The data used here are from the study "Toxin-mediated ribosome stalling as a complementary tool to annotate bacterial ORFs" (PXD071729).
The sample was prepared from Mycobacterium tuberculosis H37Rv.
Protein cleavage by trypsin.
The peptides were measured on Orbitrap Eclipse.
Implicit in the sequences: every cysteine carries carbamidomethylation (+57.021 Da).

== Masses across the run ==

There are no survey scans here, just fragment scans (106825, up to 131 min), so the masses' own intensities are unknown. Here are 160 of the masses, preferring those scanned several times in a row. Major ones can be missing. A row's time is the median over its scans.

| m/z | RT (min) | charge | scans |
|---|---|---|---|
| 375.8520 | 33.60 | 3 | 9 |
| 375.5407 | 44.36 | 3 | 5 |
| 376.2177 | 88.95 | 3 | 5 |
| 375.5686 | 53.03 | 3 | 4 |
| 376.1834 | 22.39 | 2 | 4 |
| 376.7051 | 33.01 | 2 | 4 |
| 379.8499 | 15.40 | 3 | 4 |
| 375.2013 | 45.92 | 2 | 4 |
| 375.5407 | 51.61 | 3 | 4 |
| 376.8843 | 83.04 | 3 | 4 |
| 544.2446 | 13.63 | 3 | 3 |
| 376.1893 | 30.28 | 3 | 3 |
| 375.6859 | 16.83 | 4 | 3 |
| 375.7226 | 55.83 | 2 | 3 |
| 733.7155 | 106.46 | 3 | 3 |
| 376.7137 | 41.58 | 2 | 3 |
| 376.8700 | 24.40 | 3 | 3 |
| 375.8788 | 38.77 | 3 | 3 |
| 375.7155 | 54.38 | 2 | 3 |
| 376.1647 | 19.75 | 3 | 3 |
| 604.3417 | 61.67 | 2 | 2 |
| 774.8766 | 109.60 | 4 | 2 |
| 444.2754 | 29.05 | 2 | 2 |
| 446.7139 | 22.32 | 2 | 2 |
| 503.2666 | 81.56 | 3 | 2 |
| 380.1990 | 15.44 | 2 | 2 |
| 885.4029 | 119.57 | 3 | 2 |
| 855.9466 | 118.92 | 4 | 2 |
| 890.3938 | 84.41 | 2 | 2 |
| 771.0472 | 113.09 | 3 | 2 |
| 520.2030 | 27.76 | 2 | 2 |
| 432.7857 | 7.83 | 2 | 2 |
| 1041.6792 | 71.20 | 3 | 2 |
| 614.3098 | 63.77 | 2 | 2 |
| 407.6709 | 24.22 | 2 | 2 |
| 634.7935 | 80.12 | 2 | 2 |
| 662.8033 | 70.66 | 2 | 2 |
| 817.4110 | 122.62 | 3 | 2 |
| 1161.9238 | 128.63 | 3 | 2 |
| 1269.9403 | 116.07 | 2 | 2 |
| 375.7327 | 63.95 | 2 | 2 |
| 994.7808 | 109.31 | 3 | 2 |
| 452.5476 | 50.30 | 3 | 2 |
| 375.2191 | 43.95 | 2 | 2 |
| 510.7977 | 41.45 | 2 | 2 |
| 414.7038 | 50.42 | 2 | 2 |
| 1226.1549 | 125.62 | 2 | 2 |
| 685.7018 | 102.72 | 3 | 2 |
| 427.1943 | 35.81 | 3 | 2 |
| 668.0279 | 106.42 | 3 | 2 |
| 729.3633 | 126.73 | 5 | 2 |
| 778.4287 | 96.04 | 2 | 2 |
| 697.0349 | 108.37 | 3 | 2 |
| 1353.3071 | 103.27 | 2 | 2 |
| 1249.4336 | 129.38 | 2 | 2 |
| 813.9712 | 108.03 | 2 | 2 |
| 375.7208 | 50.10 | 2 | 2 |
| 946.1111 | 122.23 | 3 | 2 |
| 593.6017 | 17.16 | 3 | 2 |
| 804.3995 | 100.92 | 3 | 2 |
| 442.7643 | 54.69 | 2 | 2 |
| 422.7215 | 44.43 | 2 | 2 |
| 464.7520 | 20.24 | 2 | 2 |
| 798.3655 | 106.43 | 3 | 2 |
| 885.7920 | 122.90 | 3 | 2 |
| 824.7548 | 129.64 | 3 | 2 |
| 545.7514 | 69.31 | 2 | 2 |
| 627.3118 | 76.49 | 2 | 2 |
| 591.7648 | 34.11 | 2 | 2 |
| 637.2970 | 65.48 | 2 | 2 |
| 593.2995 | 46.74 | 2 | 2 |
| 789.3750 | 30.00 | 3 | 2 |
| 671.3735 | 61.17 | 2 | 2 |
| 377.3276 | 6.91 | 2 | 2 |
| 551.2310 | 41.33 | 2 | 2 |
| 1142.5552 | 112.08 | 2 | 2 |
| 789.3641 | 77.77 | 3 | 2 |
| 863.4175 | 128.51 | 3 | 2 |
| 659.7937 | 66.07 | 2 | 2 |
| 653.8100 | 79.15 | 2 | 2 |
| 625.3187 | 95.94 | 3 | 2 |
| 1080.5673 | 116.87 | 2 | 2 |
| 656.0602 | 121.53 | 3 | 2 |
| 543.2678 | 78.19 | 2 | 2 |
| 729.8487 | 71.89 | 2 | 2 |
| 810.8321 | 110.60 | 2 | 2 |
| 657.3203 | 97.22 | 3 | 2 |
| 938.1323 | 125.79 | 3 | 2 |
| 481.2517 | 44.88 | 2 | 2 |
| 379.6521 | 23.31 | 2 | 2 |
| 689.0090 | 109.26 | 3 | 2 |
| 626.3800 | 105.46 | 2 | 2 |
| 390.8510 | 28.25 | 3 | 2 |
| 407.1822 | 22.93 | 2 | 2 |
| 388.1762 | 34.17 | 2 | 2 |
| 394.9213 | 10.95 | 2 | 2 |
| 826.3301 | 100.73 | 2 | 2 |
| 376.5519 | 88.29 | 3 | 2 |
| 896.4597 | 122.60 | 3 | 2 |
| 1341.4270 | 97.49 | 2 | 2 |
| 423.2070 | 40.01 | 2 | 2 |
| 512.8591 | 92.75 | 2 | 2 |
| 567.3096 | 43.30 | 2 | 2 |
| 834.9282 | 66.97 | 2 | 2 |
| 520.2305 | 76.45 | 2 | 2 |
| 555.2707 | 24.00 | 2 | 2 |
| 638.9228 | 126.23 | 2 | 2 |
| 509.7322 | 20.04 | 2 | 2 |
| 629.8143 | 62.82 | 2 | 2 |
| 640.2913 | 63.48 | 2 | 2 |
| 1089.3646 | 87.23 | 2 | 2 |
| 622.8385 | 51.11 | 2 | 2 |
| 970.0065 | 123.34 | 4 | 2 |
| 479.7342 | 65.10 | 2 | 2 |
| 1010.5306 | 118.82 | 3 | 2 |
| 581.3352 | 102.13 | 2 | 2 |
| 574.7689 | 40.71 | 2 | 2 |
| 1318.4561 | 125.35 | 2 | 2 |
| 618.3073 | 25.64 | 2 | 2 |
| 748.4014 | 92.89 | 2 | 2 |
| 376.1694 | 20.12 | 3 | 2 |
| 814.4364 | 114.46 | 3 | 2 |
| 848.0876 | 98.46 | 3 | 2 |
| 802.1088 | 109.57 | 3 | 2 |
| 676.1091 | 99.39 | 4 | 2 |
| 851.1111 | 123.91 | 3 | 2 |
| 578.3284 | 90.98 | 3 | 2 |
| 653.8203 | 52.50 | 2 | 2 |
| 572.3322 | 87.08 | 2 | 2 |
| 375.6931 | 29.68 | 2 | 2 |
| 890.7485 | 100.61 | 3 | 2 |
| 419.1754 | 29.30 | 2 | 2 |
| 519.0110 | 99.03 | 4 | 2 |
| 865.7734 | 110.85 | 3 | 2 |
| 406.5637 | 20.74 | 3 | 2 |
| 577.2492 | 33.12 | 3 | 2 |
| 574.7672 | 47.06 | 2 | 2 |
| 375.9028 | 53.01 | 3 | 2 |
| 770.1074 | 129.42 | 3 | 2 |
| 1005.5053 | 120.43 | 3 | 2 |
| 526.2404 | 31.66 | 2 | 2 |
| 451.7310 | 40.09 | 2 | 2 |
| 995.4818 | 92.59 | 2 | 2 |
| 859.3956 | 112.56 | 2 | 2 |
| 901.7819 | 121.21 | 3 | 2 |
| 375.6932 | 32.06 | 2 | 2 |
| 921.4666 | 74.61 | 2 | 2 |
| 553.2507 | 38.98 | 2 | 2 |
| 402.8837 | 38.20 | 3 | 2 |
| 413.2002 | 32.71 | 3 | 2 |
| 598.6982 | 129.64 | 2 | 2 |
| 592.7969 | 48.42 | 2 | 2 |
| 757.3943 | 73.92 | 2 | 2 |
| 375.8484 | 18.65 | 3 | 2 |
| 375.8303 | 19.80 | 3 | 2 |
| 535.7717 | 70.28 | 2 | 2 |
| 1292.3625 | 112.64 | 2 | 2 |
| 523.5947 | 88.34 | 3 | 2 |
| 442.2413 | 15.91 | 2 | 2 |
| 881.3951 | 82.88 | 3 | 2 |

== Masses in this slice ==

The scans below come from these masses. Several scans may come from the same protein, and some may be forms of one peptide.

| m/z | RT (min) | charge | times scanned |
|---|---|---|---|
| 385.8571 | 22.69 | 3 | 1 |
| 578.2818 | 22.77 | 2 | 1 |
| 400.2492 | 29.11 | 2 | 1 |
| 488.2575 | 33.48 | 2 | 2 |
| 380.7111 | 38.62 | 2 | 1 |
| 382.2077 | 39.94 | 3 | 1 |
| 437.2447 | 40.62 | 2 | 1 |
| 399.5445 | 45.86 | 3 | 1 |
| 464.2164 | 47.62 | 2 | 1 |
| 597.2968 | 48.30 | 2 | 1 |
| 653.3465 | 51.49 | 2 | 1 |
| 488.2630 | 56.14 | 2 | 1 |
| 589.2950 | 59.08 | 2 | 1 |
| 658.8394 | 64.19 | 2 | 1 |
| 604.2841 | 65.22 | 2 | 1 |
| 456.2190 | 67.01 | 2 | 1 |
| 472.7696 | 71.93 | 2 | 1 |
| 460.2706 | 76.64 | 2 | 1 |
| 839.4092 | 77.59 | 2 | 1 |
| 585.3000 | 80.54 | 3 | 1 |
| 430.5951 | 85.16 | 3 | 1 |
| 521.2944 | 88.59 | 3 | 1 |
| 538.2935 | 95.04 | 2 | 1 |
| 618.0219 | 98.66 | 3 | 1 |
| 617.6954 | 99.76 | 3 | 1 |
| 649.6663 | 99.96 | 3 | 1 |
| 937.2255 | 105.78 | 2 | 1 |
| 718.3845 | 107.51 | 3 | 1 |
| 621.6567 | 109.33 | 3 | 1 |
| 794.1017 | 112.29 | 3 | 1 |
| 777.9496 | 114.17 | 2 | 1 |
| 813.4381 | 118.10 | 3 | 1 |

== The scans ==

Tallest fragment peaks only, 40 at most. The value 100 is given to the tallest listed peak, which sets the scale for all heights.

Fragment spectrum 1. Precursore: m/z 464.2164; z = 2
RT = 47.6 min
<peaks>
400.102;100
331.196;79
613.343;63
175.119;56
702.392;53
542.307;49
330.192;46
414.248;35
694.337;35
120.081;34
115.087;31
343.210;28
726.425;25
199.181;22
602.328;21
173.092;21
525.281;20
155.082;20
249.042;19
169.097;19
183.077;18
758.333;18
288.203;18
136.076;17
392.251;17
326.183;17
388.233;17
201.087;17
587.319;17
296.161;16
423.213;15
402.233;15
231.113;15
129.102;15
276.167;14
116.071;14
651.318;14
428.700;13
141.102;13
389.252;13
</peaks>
Annotated peaks: 175.119 -> y1+ +R | 276.167 -> y2+ +T | 389.252 -> y3+ +L | 651.318 -> y5+ +DM[Oxidation] | 120.081 -> immonium F
Rank 1: EFDM[Oxidation]LTR
Conf.: 0.90

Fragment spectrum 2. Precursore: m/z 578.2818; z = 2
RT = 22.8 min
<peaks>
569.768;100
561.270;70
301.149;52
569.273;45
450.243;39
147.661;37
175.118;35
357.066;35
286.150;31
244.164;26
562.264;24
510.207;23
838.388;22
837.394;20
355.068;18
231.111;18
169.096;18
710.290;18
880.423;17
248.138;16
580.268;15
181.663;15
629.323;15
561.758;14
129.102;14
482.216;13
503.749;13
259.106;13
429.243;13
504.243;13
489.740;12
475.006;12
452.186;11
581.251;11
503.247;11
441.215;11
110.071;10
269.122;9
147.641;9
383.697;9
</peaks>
Annotated peaks: 301.149 -> y3+ +PAN | 429.243 -> y4+ +K | 629.323 -> y6+ +AE | 383.697 -> y7++ +H | 880.423 -> y9+ +GG | 259.106 -> b2-NH3+ | 510.207 -> b5-NH3+ | 710.290 -> b7-NH3+ | 837.394 -> b8-H2O+ | 838.388 -> b8-NH3+ | 503.247 -> b10-H2O++ | 248.138 -> a2+ | 569.273 -> prec-H2O++ | 569.768 -> prec-NH3++ | 169.096 -> int(PA) | 110.071 -> immonium H | 503.749 -> b10-H2O++ isotope
Rank 1: QFGGHAEKPAN
Conf.: 0.99

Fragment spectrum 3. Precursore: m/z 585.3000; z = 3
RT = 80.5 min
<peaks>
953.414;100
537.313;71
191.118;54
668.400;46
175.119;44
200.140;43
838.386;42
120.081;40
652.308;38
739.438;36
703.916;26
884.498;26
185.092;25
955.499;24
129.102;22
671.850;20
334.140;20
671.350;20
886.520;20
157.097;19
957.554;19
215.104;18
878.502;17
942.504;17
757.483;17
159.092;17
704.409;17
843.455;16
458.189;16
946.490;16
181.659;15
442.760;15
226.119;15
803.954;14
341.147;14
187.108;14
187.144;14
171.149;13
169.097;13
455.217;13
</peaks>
Annotated peaks: 175.119 -> y1+ +R | 537.313 -> y5+ | 442.760 -> y8++ +PLH | 671.350 -> y13++ | 185.092 -> b2+ +SP | 157.097 -> a2+ | 458.189 -> int(PTSGD) | 671.850 -> y13++ isotope
Rank 1: SPLDPTSGDPLHPAPPR
Conf.: 0.90
Likely co-fragmented peptide: AFDWDQAYR (2+), giving 334.140 -> b3+ | 652.308 -> y5+ | 838.386 -> y6+ | 953.414 -> y7+

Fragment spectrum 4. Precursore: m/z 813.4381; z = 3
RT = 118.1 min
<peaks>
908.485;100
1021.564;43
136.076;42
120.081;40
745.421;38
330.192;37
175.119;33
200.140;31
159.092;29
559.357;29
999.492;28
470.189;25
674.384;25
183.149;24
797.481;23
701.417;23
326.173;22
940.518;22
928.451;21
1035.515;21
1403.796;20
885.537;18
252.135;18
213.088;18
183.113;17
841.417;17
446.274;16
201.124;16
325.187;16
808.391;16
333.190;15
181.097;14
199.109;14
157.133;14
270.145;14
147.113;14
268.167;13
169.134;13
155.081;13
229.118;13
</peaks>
Annotated peaks: 175.119 -> y1+ +R | 333.190 -> y3+ +AS | 446.274 -> y4+ +L | 559.357 -> y5+ +L | 674.384 -> y6+ +D | 745.421 -> y7+ +A | 908.485 -> y8+ +Y | 1021.564 -> y9+ +I | 1403.796 -> y13+ | 325.187 -> b3+ +NLP | 1035.515 -> b10+ | 200.140 -> a2+ | 155.081 -> int(PG) | 181.097 -> int(PT-H2O) | 199.109 -> int(PT) | 201.124 -> int(DL-CO) | 213.088 -> int(PD) | 229.118 -> int(DL) | 252.135 -> int(APT-H2O) | 268.167 -> int(PGL) | 270.145 -> int(APT) | 326.173 -> int(LPD) | 470.189 -> int(PDEQ) | 136.076 -> immonium Y
Rank 1: NLPDEQPGLAPTALIYADLLASR
Conf.: 0.90

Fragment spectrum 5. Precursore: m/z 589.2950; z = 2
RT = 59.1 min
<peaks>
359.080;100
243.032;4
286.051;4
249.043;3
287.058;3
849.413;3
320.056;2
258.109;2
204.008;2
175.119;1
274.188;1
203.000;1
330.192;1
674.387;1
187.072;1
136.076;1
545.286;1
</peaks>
Annotated peaks: 175.119 -> y1+ +R
Rank 1: MTTDAVDVVAR
Conf.: 0.60

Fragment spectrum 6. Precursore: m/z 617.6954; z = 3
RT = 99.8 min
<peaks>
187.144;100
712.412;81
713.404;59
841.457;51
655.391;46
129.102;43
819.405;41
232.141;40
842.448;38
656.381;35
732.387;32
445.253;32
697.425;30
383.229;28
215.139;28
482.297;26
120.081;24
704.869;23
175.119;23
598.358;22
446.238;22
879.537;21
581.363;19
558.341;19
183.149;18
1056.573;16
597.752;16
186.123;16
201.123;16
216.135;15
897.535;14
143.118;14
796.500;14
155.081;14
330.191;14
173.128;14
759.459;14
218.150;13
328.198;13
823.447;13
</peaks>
Annotated peaks: 175.119 -> y1+ +R | 232.141 -> y2+ +G | 445.253 -> y4+ +VN | 558.341 -> y5+ +I | 655.391 -> y6+ +P | 328.198 -> y6++ | 712.412 -> y7+ +G | 841.457 -> y8+ +E | 216.135 -> b2+ +SK | 598.358 -> b6+ | 697.425 -> b7+ +V | 796.500 -> b8+ +V | 897.535 -> b9+ +T | 823.447 -> y8-H2O+ | 879.537 -> b9-H2O+ | 383.229 -> int(PTIA) | 482.297 -> int(PTIAV) | 581.363 -> int(PTIAVV)
Rank 1: SKPTIAVVTLEGPIVNGR
Conf.: 0.99

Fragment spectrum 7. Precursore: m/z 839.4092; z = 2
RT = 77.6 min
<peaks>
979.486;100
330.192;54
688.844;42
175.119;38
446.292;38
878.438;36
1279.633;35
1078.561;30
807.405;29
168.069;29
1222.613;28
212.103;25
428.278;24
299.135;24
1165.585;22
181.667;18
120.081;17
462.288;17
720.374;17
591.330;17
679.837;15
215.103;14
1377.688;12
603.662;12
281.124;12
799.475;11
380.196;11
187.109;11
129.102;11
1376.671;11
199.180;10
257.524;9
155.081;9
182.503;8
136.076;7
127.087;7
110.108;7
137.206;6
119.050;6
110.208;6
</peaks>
Annotated peaks: 175.119 -> y1+ +R | 591.330 -> y4+ +TIW[Oxidation] | 720.374 -> y5+ +E | 807.405 -> y6+ +S | 878.438 -> y7+ +A | 979.486 -> y8+ +T | 1078.561 -> y9+ +V | 1165.585 -> y10+ +S | 1222.613 -> y11+ +G | 1279.633 -> y12+ +G | 1376.671 -> y13+ +P | 688.844 -> y13++ | 215.103 -> b2+ +VD | 679.837 -> y13-H2O++ | 187.109 -> a2+ | 127.087 -> int(PG-CO) | 155.081 -> int(PG) | 212.103 -> int(PGG) | 299.135 -> int(SPGG)
Rank 1: VDSPGGSVTASETIW[Oxidation]R
Conf.: 0.70

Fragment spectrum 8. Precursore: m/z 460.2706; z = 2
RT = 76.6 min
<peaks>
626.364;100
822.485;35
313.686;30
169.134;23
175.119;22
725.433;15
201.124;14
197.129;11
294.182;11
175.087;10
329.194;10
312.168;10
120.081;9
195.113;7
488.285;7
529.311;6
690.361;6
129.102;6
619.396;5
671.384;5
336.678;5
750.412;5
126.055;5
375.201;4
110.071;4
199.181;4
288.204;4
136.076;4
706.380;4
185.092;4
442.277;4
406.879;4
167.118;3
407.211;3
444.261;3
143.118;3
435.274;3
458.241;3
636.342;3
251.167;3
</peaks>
Annotated peaks: 175.119 -> y1+ +R | 329.194 -> y3+ +PG | 442.277 -> y4+ +I | 529.311 -> y5+ +S | 626.364 -> y6+ +P | 313.686 -> y6++ | 725.433 -> y7+ +V | 822.485 -> y8+ +P | 195.113 -> b2+ +PP | 294.182 -> b3+ +V | 312.168 -> y3-NH3+ | 167.118 -> a2+ | 169.134 -> int(PV-CO) | 185.092 -> int(PS) | 197.129 -> int(PV) | 201.124 -> int(SI)
Rank 1: PPVPSIPGR
Conf.: 0.99

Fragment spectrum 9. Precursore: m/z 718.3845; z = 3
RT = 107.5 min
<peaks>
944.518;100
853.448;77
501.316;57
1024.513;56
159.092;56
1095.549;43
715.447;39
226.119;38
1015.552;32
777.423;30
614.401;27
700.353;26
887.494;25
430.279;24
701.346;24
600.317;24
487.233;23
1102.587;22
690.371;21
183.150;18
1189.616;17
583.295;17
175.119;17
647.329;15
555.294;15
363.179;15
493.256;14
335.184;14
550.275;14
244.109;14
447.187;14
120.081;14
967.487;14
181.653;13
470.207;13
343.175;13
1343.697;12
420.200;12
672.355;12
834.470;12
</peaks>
Annotated peaks: 175.119 -> y1+ +R | 430.279 -> y4+ +AAL | 501.316 -> y5+ +A | 614.401 -> y6+ +I | 715.447 -> y7+ +T | 887.494 -> y9+ +GD | 944.518 -> y10+ +G | 1015.552 -> y11+ +A | 1102.587 -> y12+ +S | 1189.616 -> y13+ +S | 1343.697 -> y15+ +GP | 672.355 -> y15++ | 777.423 -> y17++ +PL | 487.233 -> b5+ | 600.317 -> b6+ +L | 470.207 -> b5-NH3+ | 583.295 -> b6-NH3+ | 226.119 -> int(PQ) | 120.081 -> immonium F
Rank 1: GGPQFLPLGPSSAGGDTIAAALR
Conf.: 0.99
Likely co-fragmented peptide: VGWAGNPSFDLFK (2+), giving 343.175 -> b3+ | 853.448 -> y7+ | 967.487 -> y8+ | 1024.513 -> y9+ | 1095.549 -> y10+

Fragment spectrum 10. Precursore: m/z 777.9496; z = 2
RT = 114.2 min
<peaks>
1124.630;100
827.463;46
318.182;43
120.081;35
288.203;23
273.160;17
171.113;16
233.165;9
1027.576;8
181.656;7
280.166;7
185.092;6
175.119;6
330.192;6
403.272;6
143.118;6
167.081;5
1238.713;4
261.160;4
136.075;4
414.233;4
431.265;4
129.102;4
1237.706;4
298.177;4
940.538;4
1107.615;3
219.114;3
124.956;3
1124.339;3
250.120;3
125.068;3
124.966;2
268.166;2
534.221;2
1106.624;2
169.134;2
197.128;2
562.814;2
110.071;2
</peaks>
Annotated peaks: 175.119 -> y1+ +R | 288.203 -> y2+ +L | 827.463 -> y7+ | 414.233 -> y7++ | 940.538 -> y8+ +I | 1027.576 -> y9+ +S | 1124.630 -> y10+ +P | 562.814 -> y10++ | 1237.706 -> y11+ +L | 171.113 -> b2+ +VA | 318.182 -> b3+ +F | 431.265 -> b4+ +L | 1106.624 -> y10-H2O+ | 1107.615 -> y10-NH3+ | 143.118 -> a2+ | 403.272 -> a4+ | 167.081 -> int(PS-H2O) | 169.134 -> int(PV-CO) | 185.092 -> int(PS) | 197.128 -> int(PV) | 219.114 -> int(AF) | 233.165 -> int(FL-CO) | 261.160 -> int(FL) | 280.166 -> int(LPS-H2O) | 298.177 -> int(LPS) | 120.081 -> immonium F | 1238.713 -> y11+ isotope
Rank 1: VAFLPSIPVVEDLR
Conf.: 0.99

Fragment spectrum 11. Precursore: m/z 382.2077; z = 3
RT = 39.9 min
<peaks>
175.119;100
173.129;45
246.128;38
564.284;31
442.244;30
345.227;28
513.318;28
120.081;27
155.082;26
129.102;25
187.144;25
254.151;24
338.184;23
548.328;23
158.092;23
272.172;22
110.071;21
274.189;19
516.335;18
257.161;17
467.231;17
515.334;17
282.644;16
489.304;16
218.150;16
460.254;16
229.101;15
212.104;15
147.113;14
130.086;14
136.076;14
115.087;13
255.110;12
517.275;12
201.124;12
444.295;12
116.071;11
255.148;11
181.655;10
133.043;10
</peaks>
Annotated peaks: 175.119 -> y1+ +R | 274.189 -> y2+ +V | 345.227 -> y3+ +A | 460.254 -> y4+ +D | 442.244 -> b4+ | 158.092 -> y1-NH3+ | 257.161 -> y2-NH3+ | 255.110 -> b2-NH3+
Rank 1: DRLGVGSDAVR
Conf.: 0.99

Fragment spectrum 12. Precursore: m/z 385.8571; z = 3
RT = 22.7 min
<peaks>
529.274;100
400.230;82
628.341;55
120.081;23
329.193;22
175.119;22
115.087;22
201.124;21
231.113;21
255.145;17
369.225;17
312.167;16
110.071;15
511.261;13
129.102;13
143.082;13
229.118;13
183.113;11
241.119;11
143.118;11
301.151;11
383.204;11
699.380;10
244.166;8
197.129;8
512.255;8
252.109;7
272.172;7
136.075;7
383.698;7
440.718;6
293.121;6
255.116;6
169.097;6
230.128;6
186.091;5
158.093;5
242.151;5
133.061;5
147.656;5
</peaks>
Annotated peaks: 133.061 -> y1+ +N | 301.151 -> y3+ +PA | 383.698 -> y7++ | 440.718 -> y9++ +GG | 512.255 -> b10++ | 255.116 -> b5-H2O++ | 110.071 -> immonium H | 120.081 -> immonium F
Rank 1: QFGGHAEKPAN
Conf.: 0.90
Likely co-fragmented peptide: AAVEAGPR (2+), giving 143.082 -> b2+ | 175.119 -> y1+ | 242.151 -> b3+ | 272.172 -> y2+ | 329.193 -> y3+ | 400.230 -> y4+ | 529.274 -> y5+ | 628.341 -> y6+ | 699.380 -> y7+

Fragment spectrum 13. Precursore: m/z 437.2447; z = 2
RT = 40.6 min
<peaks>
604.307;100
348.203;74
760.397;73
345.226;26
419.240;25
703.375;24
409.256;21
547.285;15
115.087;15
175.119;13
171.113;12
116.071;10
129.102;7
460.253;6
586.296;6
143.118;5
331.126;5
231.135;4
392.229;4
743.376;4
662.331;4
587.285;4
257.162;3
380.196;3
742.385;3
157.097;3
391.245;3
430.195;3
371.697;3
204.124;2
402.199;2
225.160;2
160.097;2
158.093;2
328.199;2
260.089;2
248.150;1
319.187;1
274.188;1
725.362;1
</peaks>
Compared with scan 11, the neutral mass is about 271.13 Da lighter. Shared peaks include that scan's y1+, y2+, y3+ and y4+. Moved by the same mass: scan 11's b4+ to 171.113 (b2+ here).
Annotated peaks: 175.119 -> y1+ +R | 274.188 -> y2+ +V | 345.226 -> y3+ +A | 460.253 -> y4+ +D | 547.285 -> y5+ +S | 604.307 -> y6+ +G | 703.375 -> y7+ +V | 760.397 -> y8+ +G | 171.113 -> b2+ +LG | 158.093 -> y1-NH3+ | 257.162 -> y2-NH3+ | 328.199 -> y3-NH3+ | 586.296 -> y6-H2O+ | 587.285 -> y6-NH3+ | 742.385 -> y8-H2O+ | 743.376 -> y8-NH3+ | 371.697 -> y8-H2O++ | 143.118 -> a2+ | 129.102 -> int(GV-CO) | 157.097 -> int(GV) | 260.089 -> int(GSD) | 331.126 -> int(GSDA)
Rank 1: LGVGSDAVR
Conf.: 0.99

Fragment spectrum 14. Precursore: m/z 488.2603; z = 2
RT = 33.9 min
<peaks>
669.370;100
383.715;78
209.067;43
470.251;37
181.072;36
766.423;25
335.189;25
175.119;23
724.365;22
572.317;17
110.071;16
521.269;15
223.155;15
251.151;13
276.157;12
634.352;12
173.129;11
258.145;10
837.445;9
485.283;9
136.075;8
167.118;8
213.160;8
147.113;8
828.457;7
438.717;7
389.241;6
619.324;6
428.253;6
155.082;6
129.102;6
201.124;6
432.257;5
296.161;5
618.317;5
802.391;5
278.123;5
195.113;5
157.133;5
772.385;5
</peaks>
Annotated peaks: 175.119 -> y1+ +R | 724.365 -> y6+ | 837.445 -> y7+ +L | 251.151 -> b2+ +HL | 223.155 -> a2+ | 110.071 -> immonium H | 136.075 -> immonium Y
Rank 1: HLTEYGVR via the M+1 peak
Conf.: 0.55

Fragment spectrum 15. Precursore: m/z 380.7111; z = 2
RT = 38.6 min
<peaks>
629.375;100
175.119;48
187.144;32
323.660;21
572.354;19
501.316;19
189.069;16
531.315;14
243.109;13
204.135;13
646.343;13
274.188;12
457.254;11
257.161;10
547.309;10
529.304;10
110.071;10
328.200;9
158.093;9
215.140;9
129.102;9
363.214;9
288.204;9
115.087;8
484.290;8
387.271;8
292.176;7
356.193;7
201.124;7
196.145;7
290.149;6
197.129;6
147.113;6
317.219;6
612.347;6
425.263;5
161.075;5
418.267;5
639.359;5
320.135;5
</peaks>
Annotated peaks: 175.119 -> y1+ +R | 274.188 -> y2+ +V | 387.271 -> y3+ +I | 501.316 -> y4+ +N | 572.354 -> y5+ +A | 629.375 -> y6+ +G | 189.069 -> b2+ +MG | 158.093 -> y1-NH3+ | 257.161 -> y2-NH3+ | 484.290 -> y4-NH3+ | 612.347 -> y6-NH3+ | 161.075 -> a2+ | 243.109 -> int(GAN) | 356.193 -> int(GANI)
Rank 1: MGANIVR
Conf.: 0.99

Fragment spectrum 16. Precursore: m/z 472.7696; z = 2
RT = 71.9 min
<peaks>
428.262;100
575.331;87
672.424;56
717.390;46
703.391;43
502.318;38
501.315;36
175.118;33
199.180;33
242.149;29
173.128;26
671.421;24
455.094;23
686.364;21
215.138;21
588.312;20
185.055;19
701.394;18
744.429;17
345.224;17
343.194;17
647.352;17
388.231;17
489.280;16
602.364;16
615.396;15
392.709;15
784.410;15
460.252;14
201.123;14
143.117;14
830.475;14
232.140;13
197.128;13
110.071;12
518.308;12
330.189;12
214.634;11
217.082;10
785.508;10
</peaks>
Annotated peaks: 175.118 -> y1+ +R | 232.140 -> y2+ +G | 345.224 -> y3+ +L | 703.391 -> y7+ | 242.149 -> b2+ +QL | 686.364 -> y7-NH3+
Rank 1: QLGMIGLGR
Conf.: 0.95

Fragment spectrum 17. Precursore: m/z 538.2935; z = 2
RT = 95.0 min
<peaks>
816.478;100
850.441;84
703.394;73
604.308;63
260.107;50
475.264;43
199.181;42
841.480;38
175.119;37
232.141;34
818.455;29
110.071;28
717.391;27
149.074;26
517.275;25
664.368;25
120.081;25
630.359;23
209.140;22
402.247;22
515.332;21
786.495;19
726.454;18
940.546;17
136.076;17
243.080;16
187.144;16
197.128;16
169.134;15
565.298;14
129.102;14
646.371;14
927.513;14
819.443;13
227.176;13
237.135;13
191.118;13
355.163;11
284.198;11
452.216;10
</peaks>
Against scan 16, this peptide measures about 131.05 Da heavier. Shared peaks include that scan's y1+, y2+ and y7+.
Annotated peaks: 175.119 -> y1+ +R | 232.141 -> y2+ +G | 402.247 -> y4+ +GL | 515.332 -> y5+ +I | 646.371 -> y6+ +M | 703.394 -> y7+ +G | 816.478 -> y8+ +L | 260.107 -> b2+ +MQ | 927.513 -> y9-NH3+ | 243.080 -> b2-NH3+ | 284.198 -> int(IGL)
Rank 1: MQLGMIGLGR
Conf.: 0.99

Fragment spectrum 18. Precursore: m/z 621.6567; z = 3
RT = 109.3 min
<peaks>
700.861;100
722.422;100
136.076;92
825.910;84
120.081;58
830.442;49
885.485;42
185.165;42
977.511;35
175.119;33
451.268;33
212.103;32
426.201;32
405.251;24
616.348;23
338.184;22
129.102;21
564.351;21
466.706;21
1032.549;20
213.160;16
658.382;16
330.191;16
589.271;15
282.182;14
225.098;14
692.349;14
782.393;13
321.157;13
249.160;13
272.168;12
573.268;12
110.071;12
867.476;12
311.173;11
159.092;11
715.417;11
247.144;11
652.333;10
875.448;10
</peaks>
Annotated peaks: 175.119 -> y1+ +R | 272.168 -> y2+ +P | 658.382 -> y5+ +MVR | 652.333 -> y11++ | 700.861 -> y12++ +P | 782.393 -> y13++ +Y | 825.910 -> y14++ +S | 875.448 -> y15++ +V | 213.160 -> b2+ +IV | 692.349 -> y12-NH3++ | 282.182 -> b3-H2O+ | 185.165 -> a2+ | 136.076 -> immonium Y | 159.092 -> immonium W
Rank 1: IVSYPGSSLWDMVRPR
Conf.: 0.99

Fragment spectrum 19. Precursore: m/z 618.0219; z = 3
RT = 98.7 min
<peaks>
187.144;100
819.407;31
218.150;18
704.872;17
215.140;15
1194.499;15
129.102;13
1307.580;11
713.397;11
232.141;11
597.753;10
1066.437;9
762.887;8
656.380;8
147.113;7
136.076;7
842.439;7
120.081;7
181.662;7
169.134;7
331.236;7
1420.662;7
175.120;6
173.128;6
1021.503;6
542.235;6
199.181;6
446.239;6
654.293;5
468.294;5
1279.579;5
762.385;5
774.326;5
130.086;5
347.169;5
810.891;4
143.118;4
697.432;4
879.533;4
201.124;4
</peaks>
Compared with scan 6, this peptide measures about 0.98 Da heavier. The peaks in common include that scan's b7+, y1+ and y2+. Shifted by that mass: that scan's y4+ to 446.239, y6+ to 656.380, y7+ to 713.397, y8+ to 842.439.
Annotated peaks: 175.120 -> y1+ +R | 232.141 -> y2+ +G | 347.169 -> y3+ +N[Deamidated] | 446.239 -> y4+ +V | 656.380 -> y6+ +PI | 713.397 -> y7+ +G | 842.439 -> y8+ +E | 697.432 -> b7+ | 879.533 -> b9-H2O+
Rank 1: SKPTIAVVTLEGPIVN[Deamidated]GR
Conf.: 0.90

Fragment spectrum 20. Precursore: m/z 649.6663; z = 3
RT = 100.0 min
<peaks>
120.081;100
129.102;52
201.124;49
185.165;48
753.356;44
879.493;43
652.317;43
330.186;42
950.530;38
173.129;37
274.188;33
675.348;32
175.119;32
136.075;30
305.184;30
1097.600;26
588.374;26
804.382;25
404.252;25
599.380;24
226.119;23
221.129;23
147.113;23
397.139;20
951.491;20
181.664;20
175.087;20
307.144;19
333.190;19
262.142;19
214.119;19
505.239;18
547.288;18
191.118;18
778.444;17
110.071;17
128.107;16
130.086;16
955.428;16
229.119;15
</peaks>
Annotated peaks: 175.119 -> y1+ +R | 274.188 -> y2+ +V | 547.288 -> y5+ +GTD | 675.348 -> y7+ +GA | 804.382 -> y8+ +E | 120.081 -> immonium F
Rank 1: GKPLADAETIFEGAGTDVR
Conf.: 0.90

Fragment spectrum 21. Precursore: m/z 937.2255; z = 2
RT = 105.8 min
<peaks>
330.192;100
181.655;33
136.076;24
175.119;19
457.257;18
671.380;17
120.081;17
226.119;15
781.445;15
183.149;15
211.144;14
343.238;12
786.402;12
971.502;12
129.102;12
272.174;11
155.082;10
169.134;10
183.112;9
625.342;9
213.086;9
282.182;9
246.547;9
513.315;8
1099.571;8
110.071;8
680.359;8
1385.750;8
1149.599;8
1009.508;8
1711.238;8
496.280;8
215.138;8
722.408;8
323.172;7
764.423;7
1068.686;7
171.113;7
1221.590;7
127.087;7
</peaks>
Annotated peaks: none made
Rank 1: none found

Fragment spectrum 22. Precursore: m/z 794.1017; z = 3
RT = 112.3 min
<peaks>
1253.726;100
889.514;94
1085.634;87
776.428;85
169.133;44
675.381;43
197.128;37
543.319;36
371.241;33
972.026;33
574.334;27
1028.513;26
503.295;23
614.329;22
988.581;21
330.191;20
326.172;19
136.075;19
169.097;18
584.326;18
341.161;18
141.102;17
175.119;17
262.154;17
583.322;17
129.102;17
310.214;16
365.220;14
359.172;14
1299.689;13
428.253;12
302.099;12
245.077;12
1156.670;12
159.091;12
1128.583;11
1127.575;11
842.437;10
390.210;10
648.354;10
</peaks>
Annotated peaks: 175.119 -> y1+ +R | 262.154 -> y2+ +S | 390.210 -> y3+ +Q | 503.295 -> y4+ +L | 574.334 -> y5+ +A | 675.381 -> y6+ +T | 776.428 -> y7+ +T | 889.514 -> y8+ +L | 988.581 -> y9+ +V | 1085.634 -> y10+ +P | 543.319 -> y10++ | 1156.670 -> y11+ +A | 1253.726 -> y12+ +P | 359.172 -> b3+ +WTA | 614.329 -> b6+ +IAA | 842.437 -> b8+ +ID | 1028.513 -> b10+ +EG | 1127.575 -> b11+ +V | 341.161 -> b3-H2O+ | 141.102 -> int(PA-CO) | 169.097 -> int(PA) | 169.133 -> int(VP-CO) | 197.128 -> int(VP) | 245.077 -> int(DE) | 302.099 -> int(DEG) | 310.214 -> int(PVL) | 365.220 -> int(VPAP) | 159.091 -> immonium W | 1128.583 -> b11+ isotope
Rank 1: WTAIAAIDEGVPAPVLTTALQSR
Conf.: 0.99

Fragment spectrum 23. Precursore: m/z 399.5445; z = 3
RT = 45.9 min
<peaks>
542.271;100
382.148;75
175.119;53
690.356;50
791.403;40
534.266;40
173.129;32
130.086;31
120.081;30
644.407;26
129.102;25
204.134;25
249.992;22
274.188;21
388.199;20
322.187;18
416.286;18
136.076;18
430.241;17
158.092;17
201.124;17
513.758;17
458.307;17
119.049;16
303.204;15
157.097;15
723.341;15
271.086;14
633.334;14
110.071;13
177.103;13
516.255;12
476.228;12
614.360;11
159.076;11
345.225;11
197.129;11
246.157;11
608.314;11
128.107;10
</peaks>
Annotated peaks: 175.119 -> y1+ +R | 246.157 -> y2+ +A | 608.314 -> y5+ +QAY | 723.341 -> y6+ +D | 513.758 -> y8++ +FR | 542.271 -> y9++ +G | 158.092 -> y1-NH3+ | 476.228 -> int(GFRD) | 120.081 -> immonium F | 136.076 -> immonium Y
Rank 1: IGFRDQAYAR
Conf.: 0.99

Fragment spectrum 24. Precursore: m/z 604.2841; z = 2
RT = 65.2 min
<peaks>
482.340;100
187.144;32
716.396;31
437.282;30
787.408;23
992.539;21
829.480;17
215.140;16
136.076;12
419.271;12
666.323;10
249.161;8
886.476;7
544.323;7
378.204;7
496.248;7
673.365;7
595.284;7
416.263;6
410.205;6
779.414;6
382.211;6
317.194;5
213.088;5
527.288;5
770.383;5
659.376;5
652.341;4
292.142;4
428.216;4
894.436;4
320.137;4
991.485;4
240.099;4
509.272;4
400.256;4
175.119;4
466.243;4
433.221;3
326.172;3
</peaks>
Annotated peaks: 175.119 -> y1+ +R | 466.243 -> y4+ +FSG | 595.284 -> y5+ +E | 666.323 -> y6+ +A | 779.414 -> y7+ +L | 894.436 -> y8+ +D | 991.485 -> y9+ +P | 496.248 -> y9++
Rank 1: ESPDLAEFSGR
Conf.: 0.90
Likely co-fragmented peptide: EQGIVVNDAVNEQVAAR (3+), giving 317.194 -> y3+ | 416.263 -> y4+ | 428.216 -> b4+ | 527.288 -> b5+ | 544.323 -> y5+ | 673.365 -> y6+ | 787.408 -> y7+ | 886.476 -> y8+

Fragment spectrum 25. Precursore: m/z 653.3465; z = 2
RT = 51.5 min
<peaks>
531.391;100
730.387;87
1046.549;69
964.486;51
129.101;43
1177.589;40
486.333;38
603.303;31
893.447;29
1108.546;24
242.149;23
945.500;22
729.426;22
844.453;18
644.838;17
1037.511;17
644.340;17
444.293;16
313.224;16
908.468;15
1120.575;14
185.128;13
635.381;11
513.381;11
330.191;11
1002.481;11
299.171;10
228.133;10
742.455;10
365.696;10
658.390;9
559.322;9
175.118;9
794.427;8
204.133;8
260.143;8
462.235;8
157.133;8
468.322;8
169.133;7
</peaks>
Annotated peaks: 175.118 -> y1+ +R | 444.293 -> y4+ +VVA | 559.322 -> y5+ +D | 658.390 -> y6+ +V | 729.426 -> y7+ +A | 844.453 -> y8+ +D | 945.500 -> y9+ +T | 1046.549 -> y10+ +T | 1177.589 -> y11+ +M | 260.143 -> b2+ +KM | 462.235 -> b4+ +TT | 644.340 -> prec-H2O++ | 644.838 -> prec-NH3++
Rank 1: KMTTDAVDVVAR
Conf.: 0.99
Likely co-fragmented peptide: IAGVAYPQGTTAR (2+), giving 185.128 -> b2+ | 242.149 -> b3+ | 730.387 -> y7+ | 893.447 -> y8+ | 964.486 -> y9+ | 1120.575 -> y11+

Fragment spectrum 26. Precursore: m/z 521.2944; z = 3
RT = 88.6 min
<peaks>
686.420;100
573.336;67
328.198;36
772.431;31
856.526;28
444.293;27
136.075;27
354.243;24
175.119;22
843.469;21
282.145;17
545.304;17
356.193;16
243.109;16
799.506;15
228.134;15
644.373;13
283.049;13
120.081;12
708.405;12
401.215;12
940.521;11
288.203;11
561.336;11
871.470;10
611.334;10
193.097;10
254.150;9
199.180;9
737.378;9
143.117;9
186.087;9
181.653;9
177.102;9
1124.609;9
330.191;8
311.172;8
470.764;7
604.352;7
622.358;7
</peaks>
Annotated peaks: 175.119 -> y1+ +R | 288.203 -> y2+ +L | 545.304 -> y4+ +QE | 644.373 -> y5+ +V | 772.431 -> y7+ +GA | 843.469 -> y8+ +A | 940.521 -> y9+ +P | 470.764 -> y9++ | 1124.609 -> y11+ +PS | 611.334 -> y12++ +P | 228.134 -> b2+ +VQ | 622.358 -> b6+ | 604.352 -> b6-H2O+ | 282.145 -> int(PPS)
Rank 1: VQLPPSPAGAVQELR
Conf.: 0.99
Likely co-fragmented peptide: GGAGLIEAVVR (2+), giving 186.087 -> b3+ | 243.109 -> b4+ | 356.193 -> b5+ | 444.293 -> y4+ | 573.336 -> y5+ | 686.420 -> y6+ | 799.506 -> y7+ | 856.526 -> y8+

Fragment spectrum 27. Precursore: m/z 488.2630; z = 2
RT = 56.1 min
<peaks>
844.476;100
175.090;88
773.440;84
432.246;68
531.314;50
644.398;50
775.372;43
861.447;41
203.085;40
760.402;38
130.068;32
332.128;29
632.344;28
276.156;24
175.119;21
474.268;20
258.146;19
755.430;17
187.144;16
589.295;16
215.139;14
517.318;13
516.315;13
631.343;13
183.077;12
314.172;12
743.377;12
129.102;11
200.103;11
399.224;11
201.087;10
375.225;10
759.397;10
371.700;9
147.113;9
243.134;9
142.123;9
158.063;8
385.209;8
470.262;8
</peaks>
Annotated peaks: 147.113 -> y1+ +K | 276.156 -> y2+ +E | 375.225 -> y3+ +V | 432.246 -> y4+ +G | 531.314 -> y5+ +V | 644.398 -> y6+ +L | 773.440 -> y7+ +E | 844.476 -> y8+ +A | 203.085 -> b2+ +MA | 332.128 -> b3+ +E | 129.102 -> y1-H2O+ | 258.146 -> y2-H2O+ | 755.430 -> y7-H2O+ | 175.090 -> a2+ | 183.077 -> int(AE-H2O) | 201.087 -> int(AE) | 215.139 -> int(EL-CO) | 243.134 -> int(EL) | 314.172 -> int(AEL) | 385.209 -> int(VGVE) | 399.224 -> int(ELVG)
Rank 1: MAELVGVEK
Conf.: 0.99

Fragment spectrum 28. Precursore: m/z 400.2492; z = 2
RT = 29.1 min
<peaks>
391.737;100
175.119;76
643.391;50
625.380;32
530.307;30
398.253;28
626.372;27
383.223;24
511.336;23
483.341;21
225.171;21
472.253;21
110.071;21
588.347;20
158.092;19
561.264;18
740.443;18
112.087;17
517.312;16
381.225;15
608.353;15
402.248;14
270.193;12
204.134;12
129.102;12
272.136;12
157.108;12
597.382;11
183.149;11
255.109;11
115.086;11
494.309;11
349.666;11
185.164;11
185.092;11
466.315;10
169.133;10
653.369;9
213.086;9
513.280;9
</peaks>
Annotated peaks: 175.119 -> y1+ +R | 402.248 -> y3+ +LN | 530.307 -> y5+ +GA | 643.391 -> y6+ +I | 270.193 -> b2+ +RI | 398.253 -> b4+ +GA | 511.336 -> b5+ +L | 625.380 -> b6+ +N | 157.108 -> y1-H2O+ | 158.092 -> y1-NH3+ | 272.136 -> y2-NH3+ | 513.280 -> y5-NH3+ | 381.225 -> b4-NH3+ | 494.309 -> b5-NH3+ | 608.353 -> b6-NH3+ | 483.341 -> a5+ | 597.382 -> a6+ | 391.737 -> prec-NH3++ | 112.087 -> immonium R-NH3
Rank 1: RIGALNR
Conf.: 0.99

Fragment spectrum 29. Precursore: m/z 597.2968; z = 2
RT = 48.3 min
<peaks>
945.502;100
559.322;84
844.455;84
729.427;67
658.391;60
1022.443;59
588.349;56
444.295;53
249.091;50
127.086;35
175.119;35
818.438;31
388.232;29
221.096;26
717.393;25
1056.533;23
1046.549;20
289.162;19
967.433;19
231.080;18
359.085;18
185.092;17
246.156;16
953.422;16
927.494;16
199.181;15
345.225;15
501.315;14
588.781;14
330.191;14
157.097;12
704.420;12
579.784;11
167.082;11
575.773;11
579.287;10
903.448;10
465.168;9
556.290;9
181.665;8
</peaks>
Against scan 25, this peptide measures about 112.10 Da lighter. The peaks in common include that scan's y1+, y4+, y5+, y6+, y7+, y8+, y9+ and y10+.
Annotated peaks: 175.119 -> y1+ +R | 246.156 -> y2+ +A | 345.225 -> y3+ +V | 444.295 -> y4+ +V | 559.322 -> y5+ +D | 658.391 -> y6+ +V | 729.427 -> y7+ +A | 844.455 -> y8+ +D | 945.502 -> y9+ +T | 1046.549 -> y10+ +T | 249.091 -> b2+ +M[Oxidation]T | 465.168 -> b4+ +TD | 927.494 -> y9-H2O+ | 185.092 -> b2-CH4SO+ | 231.080 -> b2-H2O+ | 221.096 -> a2+ | 588.781 -> prec-NH3++
Rank 1: M[Oxidation]TTDAVDVVAR
Conf.: 0.99

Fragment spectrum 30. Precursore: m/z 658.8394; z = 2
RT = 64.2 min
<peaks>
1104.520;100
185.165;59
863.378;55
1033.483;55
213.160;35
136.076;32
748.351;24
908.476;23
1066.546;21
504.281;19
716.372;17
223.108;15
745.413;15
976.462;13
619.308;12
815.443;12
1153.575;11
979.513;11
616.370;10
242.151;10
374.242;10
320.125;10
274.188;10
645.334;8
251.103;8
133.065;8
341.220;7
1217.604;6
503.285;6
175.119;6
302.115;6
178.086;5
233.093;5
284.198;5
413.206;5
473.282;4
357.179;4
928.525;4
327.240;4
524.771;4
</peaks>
Annotated peaks: 175.119 -> y1+ +R | 274.188 -> y2+ +V | 504.281 -> y4+ +TE | 619.308 -> y5+ +D | 748.351 -> y6+ +E | 863.378 -> y7+ +D | 976.462 -> y8+ +L | 1033.483 -> y9+ +G | 1104.520 -> y10+ +A | 1217.604 -> y11+ +L | 213.160 -> b2+ +VL | 284.198 -> b3+ +A | 341.220 -> b4+ +G | 185.165 -> a2+ | 242.151 -> int(LAG) | 357.179 -> int(AGLD)
Rank 1: VLAGLDEDTEVR
Conf.: 0.99
Likely co-fragmented peptide: YSSAYELEGAVK (2+), giving 251.103 -> b2+ | 374.242 -> y4+ | 503.285 -> y5+ | 616.370 -> y6+ | 745.413 -> y7+ | 908.476 -> y8+ | 979.513 -> y9+ | 1066.546 -> y10+ | 1153.575 -> y11+

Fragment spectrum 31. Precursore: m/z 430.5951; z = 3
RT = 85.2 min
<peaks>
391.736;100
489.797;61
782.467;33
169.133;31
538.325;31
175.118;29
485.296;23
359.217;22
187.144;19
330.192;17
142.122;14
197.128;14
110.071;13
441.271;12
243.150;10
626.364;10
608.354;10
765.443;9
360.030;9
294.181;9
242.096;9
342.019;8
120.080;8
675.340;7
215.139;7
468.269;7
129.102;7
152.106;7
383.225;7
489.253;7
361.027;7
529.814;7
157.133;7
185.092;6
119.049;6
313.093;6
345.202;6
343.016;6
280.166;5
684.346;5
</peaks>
Annotated peaks: 175.118 -> y1+ +R | 485.296 -> y4+ +PGR | 243.150 -> y4++ | 782.467 -> y7+ +PSI | 391.736 -> y7++ | 441.271 -> y8++ +V | 489.797 -> y9++ +P | 538.325 -> y10++ +P | 359.217 -> y10+++ | 215.139 -> b2+ +LT | 468.269 -> y4-NH3+ | 765.443 -> y7-NH3+ | 383.225 -> y7-NH3++ | 529.814 -> y10-NH3++ | 197.128 -> b2-H2O+ | 294.181 -> b3-H2O+ | 187.144 -> a2+ | 185.092 -> int(PS) | 608.354 -> int(PSIPGR)
Rank 1: LTPPVPSIPGRR
Conf.: 0.99

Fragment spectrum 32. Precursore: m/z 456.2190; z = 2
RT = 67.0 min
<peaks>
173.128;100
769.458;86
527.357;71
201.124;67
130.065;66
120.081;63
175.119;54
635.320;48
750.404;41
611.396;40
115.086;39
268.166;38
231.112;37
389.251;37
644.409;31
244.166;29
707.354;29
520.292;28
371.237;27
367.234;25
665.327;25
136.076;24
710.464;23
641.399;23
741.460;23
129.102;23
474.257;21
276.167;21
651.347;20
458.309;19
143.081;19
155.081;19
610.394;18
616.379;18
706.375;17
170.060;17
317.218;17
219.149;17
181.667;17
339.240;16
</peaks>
Relative to scan 1, the neutral mass is about 15.99 Da lighter. The peaks in common include that scan's y1+, y2+ and y3+. Shifted by that mass: scan 1's y5+ to 635.320.
Annotated peaks: 175.119 -> y1+ +R | 276.167 -> y2+ +T | 389.251 -> y3+ +L | 520.292 -> y4+ +M | 635.320 -> y5+ +D | 371.237 -> y3-H2O+ | 120.081 -> immonium F
Rank 1: EFDMLTR
Conf.: 0.98

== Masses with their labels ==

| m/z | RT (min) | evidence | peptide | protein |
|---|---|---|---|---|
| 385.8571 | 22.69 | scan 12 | QFGGHAEKPAN | gnd2 |
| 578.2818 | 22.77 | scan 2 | QFGGHAEKPAN | gnd2 |
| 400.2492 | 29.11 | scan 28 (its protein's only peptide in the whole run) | RIGALNR | Uncharacterized protein (A0A0T9ZN28) (rests on one peptide) |
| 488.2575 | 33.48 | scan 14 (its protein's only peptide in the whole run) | HLTEYGVR via the M+1 peak (uncertain) | Uncharacterized protein (I6Y4Y1), if the peptide is right (rests on one peptide) |
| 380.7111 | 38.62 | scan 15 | MGANIVR | gnd2 |
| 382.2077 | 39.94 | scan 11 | DRLGVGSDAVR | sppA |
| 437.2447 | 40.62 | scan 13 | LGVGSDAVR | sppA |
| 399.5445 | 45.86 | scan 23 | IGFRDQAYAR | sppA |
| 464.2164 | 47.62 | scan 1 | EFDM[Oxidation]LTR | Probable peptidase (O07178) |
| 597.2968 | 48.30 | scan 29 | M[Oxidation]TTDAVDVVAR | sppA |
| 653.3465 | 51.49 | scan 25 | KMTTDAVDVVAR | sppA |
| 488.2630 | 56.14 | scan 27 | MAELVGVEK | sppA |
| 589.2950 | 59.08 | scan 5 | MTTDAVDVVAR (uncertain) | sppA, if the peptide is right |
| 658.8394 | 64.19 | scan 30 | VLAGLDEDTEVR | sppA |
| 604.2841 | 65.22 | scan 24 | ESPDLAEFSGR | gnd2 |
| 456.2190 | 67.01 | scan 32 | EFDMLTR | Probable peptidase (O07178) |
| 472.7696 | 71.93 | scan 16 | QLGMIGLGR | gnd2 |
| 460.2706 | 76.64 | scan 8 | PPVPSIPGR | sppA |
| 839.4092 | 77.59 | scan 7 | VDSPGGSVTASETIW[Oxidation]R (uncertain) | sppA, if the peptide is right |
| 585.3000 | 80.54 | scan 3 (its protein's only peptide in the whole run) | SPLDPTSGDPLHPAPPR | 5'-3' exonuclease (A0ABD7H8Z0) (rests on one peptide) |
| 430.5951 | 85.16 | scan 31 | LTPPVPSIPGRR | sppA |
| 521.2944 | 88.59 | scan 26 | VQLPPSPAGAVQELR | sppA |
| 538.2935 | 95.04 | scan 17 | MQLGMIGLGR | gnd2 |
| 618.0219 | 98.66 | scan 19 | SKPTIAVVTLEGPIVN[Deamidated]GR | sppA |
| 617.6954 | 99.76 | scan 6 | SKPTIAVVTLEGPIVNGR | sppA |
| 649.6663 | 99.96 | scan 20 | GKPLADAETIFEGAGTDVR | Probable peptidase (O07178) |
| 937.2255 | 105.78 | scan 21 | unassigned | - |
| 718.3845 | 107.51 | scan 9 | GGPQFLPLGPSSAGGDTIAAALR | sppA |
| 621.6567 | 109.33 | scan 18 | IVSYPGSSLWDMVRPR | sppA |
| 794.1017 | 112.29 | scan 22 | WTAIAAIDEGVPAPVLTTALQSR | gnd2 |
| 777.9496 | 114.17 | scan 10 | VAFLPSIPVVEDLR | sppA |
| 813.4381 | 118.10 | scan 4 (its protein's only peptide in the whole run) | NLPDEQPGLAPTALIYADLLASR | Uncharacterized protein (I6Y4Y1) (rests on one peptide) |

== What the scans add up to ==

- Scans 1, 20 and 32: 2 peptides of Probable peptidase (Rv0457c, O07178). These scans cover residues 148-154 and 204-222 of its 673 residues.
- Scans 2, 12, 15, 16, 17, 22 and 24: 6 peptides of Probable 6-phosphogluconate dehydrogenase,decarboxylating Gnd2 (gnd2, O06574). These scans cover residues 1-17, 269-279, 288-310 and 330-340 of its 340 residues.
- Scans 6, 8, 9, 10, 11, 13, 18, 19, 23, 25, 26, 27, 29, 30 and 31: 14 peptides of Possible protease IV SppA (Endopeptidase IV) (Signal peptide peptidase) (sppA, P95072). These scans cover residues 25-38, 110-124, 266-284, 316-368, 457-467, 509-520 and 550-577 of its 623 residues. Scans 5 and 7 may belong here too.